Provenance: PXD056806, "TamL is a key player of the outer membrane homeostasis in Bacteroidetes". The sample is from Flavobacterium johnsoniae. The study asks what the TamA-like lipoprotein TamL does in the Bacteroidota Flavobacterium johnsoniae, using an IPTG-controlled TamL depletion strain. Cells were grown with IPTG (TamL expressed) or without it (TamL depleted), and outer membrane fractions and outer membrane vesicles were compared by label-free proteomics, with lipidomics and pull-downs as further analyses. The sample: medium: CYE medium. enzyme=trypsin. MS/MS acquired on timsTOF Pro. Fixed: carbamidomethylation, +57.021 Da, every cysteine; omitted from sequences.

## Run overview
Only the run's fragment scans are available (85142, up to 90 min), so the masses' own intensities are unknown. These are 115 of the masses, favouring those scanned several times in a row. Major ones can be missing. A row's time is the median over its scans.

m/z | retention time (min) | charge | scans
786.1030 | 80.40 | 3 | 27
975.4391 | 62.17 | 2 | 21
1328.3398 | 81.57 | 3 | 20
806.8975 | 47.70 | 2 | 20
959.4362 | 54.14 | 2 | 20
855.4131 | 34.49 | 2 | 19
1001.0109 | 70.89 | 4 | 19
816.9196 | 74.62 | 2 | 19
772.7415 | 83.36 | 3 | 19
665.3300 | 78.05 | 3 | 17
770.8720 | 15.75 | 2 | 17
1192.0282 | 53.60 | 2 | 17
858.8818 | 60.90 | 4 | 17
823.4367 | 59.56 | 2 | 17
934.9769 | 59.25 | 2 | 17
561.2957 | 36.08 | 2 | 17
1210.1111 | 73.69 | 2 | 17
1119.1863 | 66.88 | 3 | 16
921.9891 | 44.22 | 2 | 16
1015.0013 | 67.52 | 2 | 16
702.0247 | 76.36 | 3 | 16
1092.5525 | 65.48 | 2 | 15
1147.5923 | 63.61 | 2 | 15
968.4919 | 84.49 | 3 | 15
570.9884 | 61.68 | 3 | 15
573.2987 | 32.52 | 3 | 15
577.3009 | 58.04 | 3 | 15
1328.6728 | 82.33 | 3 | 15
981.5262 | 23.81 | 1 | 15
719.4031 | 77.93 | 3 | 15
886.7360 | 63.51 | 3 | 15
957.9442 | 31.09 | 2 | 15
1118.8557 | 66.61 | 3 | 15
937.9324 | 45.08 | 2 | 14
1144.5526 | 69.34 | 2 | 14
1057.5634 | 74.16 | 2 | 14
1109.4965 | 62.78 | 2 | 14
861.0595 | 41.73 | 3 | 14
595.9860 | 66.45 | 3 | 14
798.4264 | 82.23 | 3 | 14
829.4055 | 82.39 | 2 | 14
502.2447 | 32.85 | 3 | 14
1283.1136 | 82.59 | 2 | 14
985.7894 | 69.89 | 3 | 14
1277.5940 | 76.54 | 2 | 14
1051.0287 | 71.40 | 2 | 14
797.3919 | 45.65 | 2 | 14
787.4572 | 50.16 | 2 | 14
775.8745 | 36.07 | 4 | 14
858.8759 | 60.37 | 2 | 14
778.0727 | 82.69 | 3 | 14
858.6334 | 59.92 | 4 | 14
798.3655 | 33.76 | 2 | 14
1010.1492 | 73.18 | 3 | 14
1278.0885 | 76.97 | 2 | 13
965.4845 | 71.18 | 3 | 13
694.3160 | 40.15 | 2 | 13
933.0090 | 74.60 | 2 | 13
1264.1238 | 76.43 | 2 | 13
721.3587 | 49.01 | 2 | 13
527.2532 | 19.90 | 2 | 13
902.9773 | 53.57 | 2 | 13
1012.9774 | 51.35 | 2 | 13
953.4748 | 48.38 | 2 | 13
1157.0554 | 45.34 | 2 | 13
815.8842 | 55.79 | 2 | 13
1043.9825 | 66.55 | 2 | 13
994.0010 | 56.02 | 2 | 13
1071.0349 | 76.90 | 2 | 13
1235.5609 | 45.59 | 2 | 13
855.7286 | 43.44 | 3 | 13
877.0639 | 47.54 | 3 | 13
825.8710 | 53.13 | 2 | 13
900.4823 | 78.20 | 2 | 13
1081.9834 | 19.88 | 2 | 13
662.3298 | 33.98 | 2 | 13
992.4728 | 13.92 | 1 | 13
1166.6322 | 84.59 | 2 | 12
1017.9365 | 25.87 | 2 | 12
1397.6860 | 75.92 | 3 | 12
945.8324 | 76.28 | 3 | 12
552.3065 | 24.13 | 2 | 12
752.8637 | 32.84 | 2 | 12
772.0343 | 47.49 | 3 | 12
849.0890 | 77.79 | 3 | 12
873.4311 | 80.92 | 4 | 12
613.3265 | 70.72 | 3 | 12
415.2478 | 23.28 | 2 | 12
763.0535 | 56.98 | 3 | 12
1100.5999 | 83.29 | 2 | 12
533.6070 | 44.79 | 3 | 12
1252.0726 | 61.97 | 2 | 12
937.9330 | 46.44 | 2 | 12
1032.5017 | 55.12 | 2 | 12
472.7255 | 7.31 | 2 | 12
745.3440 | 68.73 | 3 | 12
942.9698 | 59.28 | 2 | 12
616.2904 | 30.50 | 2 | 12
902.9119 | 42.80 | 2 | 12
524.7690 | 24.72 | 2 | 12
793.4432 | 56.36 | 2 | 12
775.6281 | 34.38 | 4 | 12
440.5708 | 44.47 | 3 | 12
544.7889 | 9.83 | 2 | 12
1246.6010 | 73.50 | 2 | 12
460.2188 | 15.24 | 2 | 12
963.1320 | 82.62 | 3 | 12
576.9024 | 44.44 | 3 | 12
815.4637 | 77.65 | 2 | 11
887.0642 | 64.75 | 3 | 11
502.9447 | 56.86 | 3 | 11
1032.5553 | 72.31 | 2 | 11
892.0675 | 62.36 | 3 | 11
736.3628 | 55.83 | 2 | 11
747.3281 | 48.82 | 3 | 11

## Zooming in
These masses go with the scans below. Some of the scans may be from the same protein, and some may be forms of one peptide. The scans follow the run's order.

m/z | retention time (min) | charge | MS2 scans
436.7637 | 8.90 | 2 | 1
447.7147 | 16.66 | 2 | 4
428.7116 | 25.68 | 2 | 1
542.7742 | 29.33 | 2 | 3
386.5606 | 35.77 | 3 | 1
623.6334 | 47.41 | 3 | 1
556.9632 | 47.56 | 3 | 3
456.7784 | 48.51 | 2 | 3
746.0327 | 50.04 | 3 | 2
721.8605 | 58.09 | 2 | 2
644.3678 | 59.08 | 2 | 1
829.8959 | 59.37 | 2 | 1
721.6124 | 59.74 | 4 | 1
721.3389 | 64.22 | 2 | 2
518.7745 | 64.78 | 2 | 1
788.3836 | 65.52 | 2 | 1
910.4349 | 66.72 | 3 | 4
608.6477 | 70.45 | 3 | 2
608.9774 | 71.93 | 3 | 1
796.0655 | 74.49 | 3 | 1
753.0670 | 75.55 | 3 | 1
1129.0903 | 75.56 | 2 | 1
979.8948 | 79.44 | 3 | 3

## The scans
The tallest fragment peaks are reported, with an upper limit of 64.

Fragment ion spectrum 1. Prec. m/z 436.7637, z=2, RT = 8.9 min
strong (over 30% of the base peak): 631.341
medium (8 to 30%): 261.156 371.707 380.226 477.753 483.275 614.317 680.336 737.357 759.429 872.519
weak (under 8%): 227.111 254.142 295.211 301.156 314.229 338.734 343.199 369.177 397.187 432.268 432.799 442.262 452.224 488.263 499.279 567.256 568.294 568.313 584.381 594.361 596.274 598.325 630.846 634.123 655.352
Assignments:
y2 261.156
b3-H2O 295.211
y7-NH3++ 371.707
y7++ 380.226
b4 442.262
b5 499.279
b6-H2O 594.361
y6-NH3 614.317
y6 631.341
y7 759.429
parent 872.519
Peptide matches:
#1 LKAEGINK - 0.98

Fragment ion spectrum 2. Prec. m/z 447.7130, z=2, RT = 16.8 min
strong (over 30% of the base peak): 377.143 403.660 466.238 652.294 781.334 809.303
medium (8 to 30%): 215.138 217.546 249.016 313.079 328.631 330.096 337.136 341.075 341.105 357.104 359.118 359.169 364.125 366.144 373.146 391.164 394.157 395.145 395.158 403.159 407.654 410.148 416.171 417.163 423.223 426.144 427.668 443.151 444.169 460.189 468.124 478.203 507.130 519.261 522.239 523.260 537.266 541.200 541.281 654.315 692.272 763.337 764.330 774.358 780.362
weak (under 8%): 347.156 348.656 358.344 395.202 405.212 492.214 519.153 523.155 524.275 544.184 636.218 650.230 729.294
Assignments:
a2 215.138
internal EDN 359.118
internal DNF 377.143
internal NFE 391.164
y3-H2O 405.212
y3 423.223
y4-H2O 519.261
y4 537.266
y5 652.294
y6-H2O 763.337
y6 781.334
Peptide matches:
#1 IEDNFEK - 0.80
#2 something unlisted - 0.20

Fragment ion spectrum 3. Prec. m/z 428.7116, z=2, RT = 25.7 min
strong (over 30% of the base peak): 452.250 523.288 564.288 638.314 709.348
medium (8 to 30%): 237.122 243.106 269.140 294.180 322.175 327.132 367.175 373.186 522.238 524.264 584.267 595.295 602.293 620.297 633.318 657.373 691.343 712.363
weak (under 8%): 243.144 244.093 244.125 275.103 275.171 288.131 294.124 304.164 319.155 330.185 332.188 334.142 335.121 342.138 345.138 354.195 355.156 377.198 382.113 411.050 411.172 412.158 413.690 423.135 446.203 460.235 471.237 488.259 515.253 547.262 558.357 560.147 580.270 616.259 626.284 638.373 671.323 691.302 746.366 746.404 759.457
Assignments:
internal DAG 244.093
y2 294.180
b3 334.142
internal DAGT 345.138
y4 452.250
y5 523.288
y6-H2O 620.297
y6 638.314
y7-H2O 691.343
y7 709.348
Peptide matches:
#1 FADAGTFK - 0.99

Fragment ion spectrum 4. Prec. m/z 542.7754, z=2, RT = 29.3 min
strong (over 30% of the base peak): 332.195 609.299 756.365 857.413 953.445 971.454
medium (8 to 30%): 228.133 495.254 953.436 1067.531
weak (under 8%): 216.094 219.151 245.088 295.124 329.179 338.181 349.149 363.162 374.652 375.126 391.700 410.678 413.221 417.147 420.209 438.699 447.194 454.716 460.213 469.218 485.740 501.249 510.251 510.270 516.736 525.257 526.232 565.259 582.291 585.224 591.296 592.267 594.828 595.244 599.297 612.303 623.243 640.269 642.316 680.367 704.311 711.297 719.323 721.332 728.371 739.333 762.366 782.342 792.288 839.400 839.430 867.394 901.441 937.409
Assignments:
b2 228.133
b3 329.179
y3 332.195
internal YNA 349.149
internal NTF 363.162
y7-H2O++ 420.209
y4 495.254
y5-NH3 592.267
y5 609.299
y6-NH3 739.333
y6 756.365
y7-H2O 839.400
y7 857.413
b7 867.394
y8-H2O 953.445
y8 971.454
Peptide matches:
#1 LNTFNYNAK - 0.99

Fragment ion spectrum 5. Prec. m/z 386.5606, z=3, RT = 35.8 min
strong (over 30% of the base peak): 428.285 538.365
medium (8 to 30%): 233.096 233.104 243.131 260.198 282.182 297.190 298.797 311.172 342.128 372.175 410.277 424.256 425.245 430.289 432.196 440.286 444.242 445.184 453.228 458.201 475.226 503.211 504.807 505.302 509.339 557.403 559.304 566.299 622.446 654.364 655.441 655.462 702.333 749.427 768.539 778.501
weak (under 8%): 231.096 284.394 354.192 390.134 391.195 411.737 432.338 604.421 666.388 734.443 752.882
Assignments:
a2 233.096
y2 260.198
internal PAI 282.182
internal KPA 297.190
internal EEL 372.175
b3 390.134
y4-H2O 410.277
y4 428.285
y8-H2O++ 440.286
b4 503.211
y9-H2O++ 504.807
y9-NH3++ 505.302
y6 655.441
y7 768.539
Peptide matches:
#1 MEELVKPAIK - 0.90

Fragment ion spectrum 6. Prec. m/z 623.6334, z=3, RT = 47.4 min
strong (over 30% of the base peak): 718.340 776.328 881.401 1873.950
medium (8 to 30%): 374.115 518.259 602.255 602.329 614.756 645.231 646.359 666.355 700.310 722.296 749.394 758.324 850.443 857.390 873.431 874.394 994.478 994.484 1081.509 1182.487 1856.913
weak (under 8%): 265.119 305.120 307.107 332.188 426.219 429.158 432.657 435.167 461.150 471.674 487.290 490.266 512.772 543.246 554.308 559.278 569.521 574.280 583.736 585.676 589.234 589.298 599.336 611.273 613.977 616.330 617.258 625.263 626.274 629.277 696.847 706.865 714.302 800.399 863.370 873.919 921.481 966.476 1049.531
Assignments:
y3 332.188
internal SDEE 461.150
y5 589.298
b6-H2O 629.277
y6 718.340
b7-H2O 758.324
b7 776.328
b8-H2O 857.390
y7 881.401
y8 994.484
Peptide matches:
#1 TTLSDEEVIYEEQQGK - 0.90

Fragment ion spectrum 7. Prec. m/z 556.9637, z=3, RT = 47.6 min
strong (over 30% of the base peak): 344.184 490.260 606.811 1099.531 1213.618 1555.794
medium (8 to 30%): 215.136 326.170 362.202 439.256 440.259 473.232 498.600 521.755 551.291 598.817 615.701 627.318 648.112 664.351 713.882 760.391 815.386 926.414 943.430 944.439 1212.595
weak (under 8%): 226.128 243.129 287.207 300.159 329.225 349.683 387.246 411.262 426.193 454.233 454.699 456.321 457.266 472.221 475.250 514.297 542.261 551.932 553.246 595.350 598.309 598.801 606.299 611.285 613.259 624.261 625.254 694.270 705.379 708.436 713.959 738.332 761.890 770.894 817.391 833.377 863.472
Assignments:
a2 215.136
b3-H2O 326.170
b3 344.184
y3 362.202
b4-H2O 439.256
b4 457.266
y8++ 472.221
y4-NH3 473.232
y4 490.260
y9++ 521.755
parent-NH3+++ 551.291
y11-NH3++ 598.309
y11++ 606.811
y5 627.318
b7-H2O 708.436
y13++ 713.882
b14++ 761.890
y7 815.386
y8-NH3 926.414
y8 943.430
y8 isotope 944.439
y10 1099.531
y11 1212.595
y14 1555.794
Peptide matches:
#1 IETIIGVQGMHQTNK - 0.50
#2 IETILGVQGMHQTNK - 0.50
These differ only by I and L, which have the same mass.

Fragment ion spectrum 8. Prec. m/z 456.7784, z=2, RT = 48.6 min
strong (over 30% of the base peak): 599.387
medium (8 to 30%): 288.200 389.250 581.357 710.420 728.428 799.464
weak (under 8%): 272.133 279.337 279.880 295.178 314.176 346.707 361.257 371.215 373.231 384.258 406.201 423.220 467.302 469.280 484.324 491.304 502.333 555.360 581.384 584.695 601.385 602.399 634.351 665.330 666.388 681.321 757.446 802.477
Assignments:
y2 288.200
y3 389.250
y4-H2O 484.324
y4 502.333
y5 599.387
y6-H2O 710.420
y6 728.428
y7 799.464
Peptide matches:
#1 LAEPLTLR - 0.99

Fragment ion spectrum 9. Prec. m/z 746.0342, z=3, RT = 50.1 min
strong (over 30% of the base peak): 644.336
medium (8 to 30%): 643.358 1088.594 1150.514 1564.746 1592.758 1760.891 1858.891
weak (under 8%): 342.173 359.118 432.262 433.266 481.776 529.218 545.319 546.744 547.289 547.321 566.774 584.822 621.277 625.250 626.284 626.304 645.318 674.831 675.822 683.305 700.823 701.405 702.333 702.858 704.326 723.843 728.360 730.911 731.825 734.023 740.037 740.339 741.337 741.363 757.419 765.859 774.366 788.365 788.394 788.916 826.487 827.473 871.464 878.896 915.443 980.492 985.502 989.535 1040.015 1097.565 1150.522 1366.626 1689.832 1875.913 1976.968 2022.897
Assignments:
y4 432.262
b6-H2O 529.218
y5 547.289
b12++ 626.304
y6 644.336
b13++ 683.305
b14-NH3++ 731.825
parent-H2O+++ 740.037
b14++ 740.339
y7 757.419
b15-NH3++ 788.365
y8 871.464
y18-NH3++ 980.492
y9 985.502
b15 1592.758
b16 1689.832
y16 1760.891
y17-NH3 1858.891
y17 1875.913
y18 1976.968
Peptide matches:
#1 GTTTDANGKYELNNLPN[+0.9840]GSLR - 0.90

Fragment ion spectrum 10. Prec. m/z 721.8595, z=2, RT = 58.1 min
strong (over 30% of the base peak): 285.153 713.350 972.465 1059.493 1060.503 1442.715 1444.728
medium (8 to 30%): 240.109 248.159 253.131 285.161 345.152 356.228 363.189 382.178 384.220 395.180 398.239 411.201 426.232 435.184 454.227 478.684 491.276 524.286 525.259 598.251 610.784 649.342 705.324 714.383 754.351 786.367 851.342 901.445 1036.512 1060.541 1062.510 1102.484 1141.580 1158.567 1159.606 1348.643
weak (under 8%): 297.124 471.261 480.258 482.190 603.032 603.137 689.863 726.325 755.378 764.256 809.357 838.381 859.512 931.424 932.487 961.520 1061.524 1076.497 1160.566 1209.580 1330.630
Assignments:
b3 285.153
a4 356.228
y3 363.189
b4 384.220
internal SAFE 435.184
b5-NH3 454.227
b5 471.261
b6-H2O 524.286
b6-NH3 525.259
parent-NH3++ 713.350
y6 754.351
y7 901.445
y8 972.465
y9 1059.493
y9 isotope 1060.503
b10-H2O 1062.510
y10 1158.567
parent 1442.715
Peptide matches:
#1 LGNVSAFEYVSEK - 0.99

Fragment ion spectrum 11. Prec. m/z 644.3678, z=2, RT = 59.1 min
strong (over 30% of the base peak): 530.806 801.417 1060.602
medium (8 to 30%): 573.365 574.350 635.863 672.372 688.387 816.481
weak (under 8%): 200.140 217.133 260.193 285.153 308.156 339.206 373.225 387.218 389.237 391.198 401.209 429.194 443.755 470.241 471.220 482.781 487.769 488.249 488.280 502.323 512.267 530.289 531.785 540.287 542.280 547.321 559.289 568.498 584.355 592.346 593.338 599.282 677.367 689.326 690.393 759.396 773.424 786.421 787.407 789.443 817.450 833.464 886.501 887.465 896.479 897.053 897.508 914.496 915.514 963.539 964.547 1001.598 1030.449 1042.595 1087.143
Assignments:
a2 200.140
y2 260.193
b3-NH3 308.156
internal PFK 373.225
y3 389.237
internal FKD 391.198
internal PFKD 488.249
y4 502.323
y9++ 530.806
internal PFKDA 559.289
y5 573.365
parent-NH3++ 635.863
internal PFKDAI 672.372
y6 688.387
b7 786.421
y7 816.481
y8 963.539
y8 isotope 964.547
y9-H2O 1042.595
y9 1060.602
Peptide matches:
#1 NIPFKDAIELK - 0.99

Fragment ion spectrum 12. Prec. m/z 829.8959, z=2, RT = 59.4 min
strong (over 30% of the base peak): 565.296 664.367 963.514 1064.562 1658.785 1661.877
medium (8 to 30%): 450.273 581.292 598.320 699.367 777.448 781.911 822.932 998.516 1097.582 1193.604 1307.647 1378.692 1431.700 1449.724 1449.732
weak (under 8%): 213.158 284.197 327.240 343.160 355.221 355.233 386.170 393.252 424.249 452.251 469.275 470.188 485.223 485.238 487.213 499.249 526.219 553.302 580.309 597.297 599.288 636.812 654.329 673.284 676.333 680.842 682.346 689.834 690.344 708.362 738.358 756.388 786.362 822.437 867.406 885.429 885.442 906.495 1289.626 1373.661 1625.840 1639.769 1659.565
Assignments: none
Peptide matches: no peptide assigned

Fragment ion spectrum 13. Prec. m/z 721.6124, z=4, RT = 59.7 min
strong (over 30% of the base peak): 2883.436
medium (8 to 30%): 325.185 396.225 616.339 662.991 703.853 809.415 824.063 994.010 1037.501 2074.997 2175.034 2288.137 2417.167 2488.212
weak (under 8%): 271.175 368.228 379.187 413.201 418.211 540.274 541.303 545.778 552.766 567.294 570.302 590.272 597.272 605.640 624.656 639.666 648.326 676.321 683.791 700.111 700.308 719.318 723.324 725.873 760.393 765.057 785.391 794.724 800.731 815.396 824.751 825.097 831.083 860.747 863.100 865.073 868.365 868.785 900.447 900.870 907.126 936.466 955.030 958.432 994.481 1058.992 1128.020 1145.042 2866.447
Assignments:
internal PNL 325.185
a4 368.228
b4 396.225
y18+++ 662.991
y26++++ 703.853
y13++ 725.873
b10-NH3 994.481
y19++ 1037.501
y20 2175.034
y21 2288.137
y22 2417.167
y23 2488.212
parent 2883.436
Peptide matches:
#1 APNLAELTSNGVHEGTNRYEIGNADLK - 0.90

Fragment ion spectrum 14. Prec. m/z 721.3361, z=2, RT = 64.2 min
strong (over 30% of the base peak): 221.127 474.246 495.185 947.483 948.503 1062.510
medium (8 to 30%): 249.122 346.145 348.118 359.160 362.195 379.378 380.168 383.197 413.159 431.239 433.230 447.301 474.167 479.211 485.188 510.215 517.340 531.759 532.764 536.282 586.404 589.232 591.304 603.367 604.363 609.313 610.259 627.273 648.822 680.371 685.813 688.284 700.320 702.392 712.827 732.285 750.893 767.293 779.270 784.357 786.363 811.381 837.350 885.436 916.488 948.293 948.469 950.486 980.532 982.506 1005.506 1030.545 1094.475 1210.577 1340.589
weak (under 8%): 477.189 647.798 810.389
Assignments:
a2 221.127
b2 249.122
internal TMD 348.118
b3 380.168
y9++ 474.246
b4 495.185
y5 517.340
y10++ 531.759
y6 604.363
y12++ 647.798
parent-NH3++ 712.827
y9 947.483
y10 1062.510
Peptide matches:
#1 FTMDPDMSASVIK - 0.99

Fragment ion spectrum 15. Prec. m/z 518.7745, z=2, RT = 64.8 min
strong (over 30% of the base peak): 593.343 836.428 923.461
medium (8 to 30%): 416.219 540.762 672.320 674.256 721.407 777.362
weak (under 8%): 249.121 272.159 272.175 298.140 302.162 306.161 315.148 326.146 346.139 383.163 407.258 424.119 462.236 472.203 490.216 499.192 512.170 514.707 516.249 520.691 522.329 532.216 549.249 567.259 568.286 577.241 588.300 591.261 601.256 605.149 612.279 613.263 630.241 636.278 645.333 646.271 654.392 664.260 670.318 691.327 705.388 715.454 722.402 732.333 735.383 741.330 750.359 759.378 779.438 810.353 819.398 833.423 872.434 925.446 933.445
Assignments:
b3-H2O 298.140
y3 407.258
y7++ 462.236
internal DQWF 577.241
y4 593.343
b5-H2O 612.279
b5-NH3 613.263
y5 721.407
b6 777.362
y6-NH3 819.398
y6 836.428
b7-H2O 872.434
y7 923.461
Peptide matches:
#1 LSDQWFLK - 0.99

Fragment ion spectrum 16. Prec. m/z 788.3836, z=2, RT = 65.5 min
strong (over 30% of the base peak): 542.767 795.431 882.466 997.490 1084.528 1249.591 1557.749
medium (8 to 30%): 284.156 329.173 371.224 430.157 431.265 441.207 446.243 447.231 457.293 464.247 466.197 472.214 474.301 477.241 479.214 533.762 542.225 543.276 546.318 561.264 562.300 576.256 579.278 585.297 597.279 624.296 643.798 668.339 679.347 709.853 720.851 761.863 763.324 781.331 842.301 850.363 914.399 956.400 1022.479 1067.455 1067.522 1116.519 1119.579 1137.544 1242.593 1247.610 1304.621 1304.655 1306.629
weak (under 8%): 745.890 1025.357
Assignments:
y4 474.301
y10-H2O++ 533.762
y10++ 542.767
b6-H2O 561.264
b6 579.278
y11++ 624.296
y12-H2O++ 643.798
b8-H2O 763.324
b8 781.331
y7 795.431
b9-H2O 850.363
y8 882.466
y9 997.490
y10 1084.528
y11 1247.610
y12 1304.621
Peptide matches:
#1 TGIGYSN[+0.9840]SSFSSVLR - 0.99

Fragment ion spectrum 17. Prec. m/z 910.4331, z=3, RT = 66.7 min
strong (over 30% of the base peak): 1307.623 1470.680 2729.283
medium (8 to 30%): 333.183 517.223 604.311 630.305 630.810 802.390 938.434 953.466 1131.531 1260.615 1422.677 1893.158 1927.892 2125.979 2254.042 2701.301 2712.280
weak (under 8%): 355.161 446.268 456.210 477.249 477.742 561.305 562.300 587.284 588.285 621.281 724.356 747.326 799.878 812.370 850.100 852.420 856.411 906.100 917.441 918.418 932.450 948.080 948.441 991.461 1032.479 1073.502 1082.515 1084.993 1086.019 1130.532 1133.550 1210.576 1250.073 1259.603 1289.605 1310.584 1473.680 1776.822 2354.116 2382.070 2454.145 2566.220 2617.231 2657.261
Assignments: none
Peptide matches: none found

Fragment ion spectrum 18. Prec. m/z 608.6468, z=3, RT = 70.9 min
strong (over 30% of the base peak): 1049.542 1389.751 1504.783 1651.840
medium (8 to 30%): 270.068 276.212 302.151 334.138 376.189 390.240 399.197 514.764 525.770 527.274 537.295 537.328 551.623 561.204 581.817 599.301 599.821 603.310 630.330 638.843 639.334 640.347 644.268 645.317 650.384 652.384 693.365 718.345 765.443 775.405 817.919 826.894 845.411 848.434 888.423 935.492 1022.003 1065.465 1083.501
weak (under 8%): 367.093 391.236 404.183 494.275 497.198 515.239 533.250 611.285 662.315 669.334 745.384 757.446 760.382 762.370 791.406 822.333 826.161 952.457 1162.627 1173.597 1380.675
Assignments:
b3-H2O 302.151
internal FDI 376.189
y3 390.240
y4 537.295
y10++ 581.817
y11-NH3++ 630.330
y11++ 638.843
y5 650.384
b6 662.315
b7 775.405
y14-NH3++ 817.919
y8 935.492
y9 1049.542
y10 1162.627
y12 1389.751
y13 1504.783
y14 1651.840
Peptide matches:
#1 TAFDINLNGNNLFDKK - 0.99

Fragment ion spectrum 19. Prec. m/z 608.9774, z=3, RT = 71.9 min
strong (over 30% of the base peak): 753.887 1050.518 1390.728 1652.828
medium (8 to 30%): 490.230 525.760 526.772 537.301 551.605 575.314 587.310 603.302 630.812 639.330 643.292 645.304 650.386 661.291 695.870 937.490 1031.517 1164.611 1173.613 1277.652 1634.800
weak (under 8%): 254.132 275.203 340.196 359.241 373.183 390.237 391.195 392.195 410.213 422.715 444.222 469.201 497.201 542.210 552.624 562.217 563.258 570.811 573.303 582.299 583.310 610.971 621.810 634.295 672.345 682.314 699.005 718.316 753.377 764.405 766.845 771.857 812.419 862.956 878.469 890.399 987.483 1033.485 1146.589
Against scan 18, the neutral mass is about 0.99 Da heavier. Recurring here: that scan's y3, y4 and y5. Moved by the same mass, divided by the ion's charge: that scan's y9 to 1050.518, y10++ to 582.299, y11++ to 639.330, y12 to 1390.728, y14 to 1652.828.
Assignments:
y2 275.203
y3 390.237
internal FDK 391.195
internal FDIN 490.230
y9++ 525.760
y4 537.301
y10-H2O++ 573.303
y10++ 582.299
parent-NH3+++ 603.302
y11-NH3++ 630.812
y11++ 639.330
y5 650.386
y12++ 695.870
y13++ 753.377
y7 878.469
y9-NH3 1033.485
y9 1050.518
y10-NH3 1146.589
y11 1277.652
y12 1390.728
y14-H2O 1634.800
y14 1652.828
Peptide matches:
#1 TAFDINLN[+0.9840]GNNLFDKK - 0.80
#2 TAFDINLNGNN[+0.9840]LFDKK - 0.05
#3 something unlisted - 0.15
The peaks do not settle the modification site.

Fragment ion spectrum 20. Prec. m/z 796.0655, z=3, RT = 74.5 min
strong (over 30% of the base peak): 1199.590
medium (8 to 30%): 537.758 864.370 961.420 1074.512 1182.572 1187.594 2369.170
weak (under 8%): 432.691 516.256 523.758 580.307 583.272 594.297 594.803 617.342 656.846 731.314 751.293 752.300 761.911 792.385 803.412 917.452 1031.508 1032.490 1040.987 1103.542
Assignments:
b7++ 432.691
y8++ 516.256
b9++ 537.758
b10++ 594.297
b10++ isotope 594.803
y5 617.342
y11++ 656.846
b6 751.293
y13++ 761.911
b14++ 792.385
y6 803.412
b7 864.370
y7 917.452
b8 961.420
y8 1031.508
b18-H2O++ 1040.987
b9 1074.512
y10-NH3 1182.572
b10 1187.594
y10 1199.590
Peptide matches:
#1 KDNDDYLPLIPANNWNNTIR - 0.45
#2 KDNDDYLPLIPANNWNNTLR - 0.45
These differ only by I and L, which have the same mass.

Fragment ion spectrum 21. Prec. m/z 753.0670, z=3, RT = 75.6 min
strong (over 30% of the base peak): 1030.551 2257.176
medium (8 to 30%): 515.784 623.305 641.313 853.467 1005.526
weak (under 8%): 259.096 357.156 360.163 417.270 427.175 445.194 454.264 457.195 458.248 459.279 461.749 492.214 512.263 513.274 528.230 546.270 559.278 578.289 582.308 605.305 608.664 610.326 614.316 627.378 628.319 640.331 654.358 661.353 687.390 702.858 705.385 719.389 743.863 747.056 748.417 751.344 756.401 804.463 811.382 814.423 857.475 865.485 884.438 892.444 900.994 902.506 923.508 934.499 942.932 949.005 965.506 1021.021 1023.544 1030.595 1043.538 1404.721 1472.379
Assignments:
internal PEVK 454.264
b4 457.195
y8-H2O++ 458.248
y9++ 515.784
b5 528.230
y5-H2O 559.278
b6-H2O 623.305
b6 641.313
y6-H2O 687.390
y12++ 702.858
y6 705.385
parent-H2O+++ 747.056
y7 804.463
b8 853.467
y15++ 865.485
y16++ 900.994
y17++ 965.506
y18-H2O++ 1021.021
b10-H2O 1023.544
y9 1030.551
y12 1404.721
parent 2257.176
Peptide matches:
#1 TPEEALIVSTWPEVKPFDAK - 0.90

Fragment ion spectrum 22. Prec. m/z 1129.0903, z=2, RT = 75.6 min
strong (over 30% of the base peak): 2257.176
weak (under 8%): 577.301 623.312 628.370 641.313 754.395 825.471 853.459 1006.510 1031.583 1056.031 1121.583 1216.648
Assignments:
y5 577.301
b6-H2O 623.312
b6 641.313
b7 754.395
a8 825.471
b8 853.459
b19++ 1056.031
y10 1216.648
parent 2257.176
Peptide matches:
#1 TPEEALIVSTWPEVKPFDAK - 0.90

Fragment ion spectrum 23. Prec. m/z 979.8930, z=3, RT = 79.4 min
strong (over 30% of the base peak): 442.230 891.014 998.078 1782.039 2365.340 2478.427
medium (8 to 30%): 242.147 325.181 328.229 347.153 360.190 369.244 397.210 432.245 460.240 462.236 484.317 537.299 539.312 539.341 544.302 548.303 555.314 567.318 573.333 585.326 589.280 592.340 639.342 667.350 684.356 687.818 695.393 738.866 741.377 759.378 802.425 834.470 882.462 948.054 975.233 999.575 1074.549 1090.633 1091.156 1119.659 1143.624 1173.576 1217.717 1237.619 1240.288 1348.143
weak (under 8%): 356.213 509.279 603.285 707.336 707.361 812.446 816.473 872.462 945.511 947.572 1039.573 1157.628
Assignments:
internal QI 242.147
b4 347.153
a5 432.245
b5-H2O 442.230
b5 460.240
y4 484.317
b6-H2O 555.314
b6 573.333
b7-H2O 684.356
b8-H2O 741.377
b8 759.378
b9 872.462
y18++ 891.014
y19++ 947.572
y20++ 998.078
b12 1157.628
y24 2365.340
y25 2478.427
Peptide matches:
#1 GTSTLIEGLATIPGVAQISTGTSIGKPVIR - 0.90

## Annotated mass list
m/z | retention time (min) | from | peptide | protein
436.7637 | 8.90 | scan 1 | LKAEGINK | valS
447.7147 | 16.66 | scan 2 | IEDNFEK (uncertain) | valS, if the peptide is right
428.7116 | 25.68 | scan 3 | FADAGTFK | SusC-like TonB-dependent receptor (A5FKB8)
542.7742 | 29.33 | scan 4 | LNTFNYNAK | SusC-like TonB-dependent receptor (A5FKB8)
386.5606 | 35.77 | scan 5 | MEELVKPAIK | valS
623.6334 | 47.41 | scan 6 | TTLSDEEVIYEEQQGK | valS
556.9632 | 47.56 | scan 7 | IETIIGVQGMHQTNK (I or L uncertain) | SusC-like TonB-dependent receptor (A5FKB8)
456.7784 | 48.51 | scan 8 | LAEPLTLR | SusC-like TonB-dependent receptor (A5FKB8)
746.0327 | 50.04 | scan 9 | GTTTDANGKYELNNLPN[+0.9840]GSLR | SusC-like TonB-dependent receptor (A5FKB8)
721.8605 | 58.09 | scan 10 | LGNVSAFEYVSEK | valS
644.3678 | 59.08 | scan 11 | NIPFKDAIELK | valS
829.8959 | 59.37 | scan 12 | unknown | -
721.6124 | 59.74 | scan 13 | APNLAELTSNGVHEGTNRYEIGNADLK | SusC-like TonB-dependent receptor (A5FKB8) (or a close relative)
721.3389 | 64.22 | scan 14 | FTMDPDMSASVIK | valS
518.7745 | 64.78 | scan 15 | LSDQWFLK | valS
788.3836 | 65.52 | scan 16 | TGIGYSN[+0.9840]SSFSSVLR | SusC-like TonB-dependent receptor (A5FKB8)
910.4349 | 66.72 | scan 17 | unknown | -
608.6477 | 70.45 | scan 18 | TAFDINLNGNNLFDKK | SusC-like TonB-dependent receptor (A5FKB8)
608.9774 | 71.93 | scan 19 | TAFDINLN[+0.9840]GNNLFDKK (site uncertain) | SusC-like TonB-dependent receptor (A5FKB8)
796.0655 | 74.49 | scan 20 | KDNDDYLPLIPANNWNNTIR (I or L uncertain) | SusC-like TonB-dependent receptor (A5FKB8)
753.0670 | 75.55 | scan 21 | TPEEALIVSTWPEVKPFDAK | valS
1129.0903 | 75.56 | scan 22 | TPEEALIVSTWPEVKPFDAK | valS
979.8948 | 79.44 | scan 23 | GTSTLIEGLATIPGVAQISTGTSIGKPVIR | SusC-like TonB-dependent receptor (A5FKB8)

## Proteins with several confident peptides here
- Scans 1, 5, 6, 10, 11, 14, 15, 21 and 22: 8 peptides of Valine--tRNA ligase (valS, A5FHM0). These scans cover residues 95-102, 143-155, 181-196, 354-371, 707-726, 749-759 and 777-789 of its 877 residues. Scan 2 may belong here too.
- Scans 3, 4, 7, 8, 9, 13, 16, 18, 19, 20 and 23: 10 peptides of SusC-like TonB-dependent receptor (Fjoh_1314, A5FKB8). These scans cover residues 47-67, 134-163, 227-234, 295-309, 384-392, 401-415, 491-498, 507-533, 620-639 and 692-707 of its 735 residues. 1 of the peptides could also come from a close relative.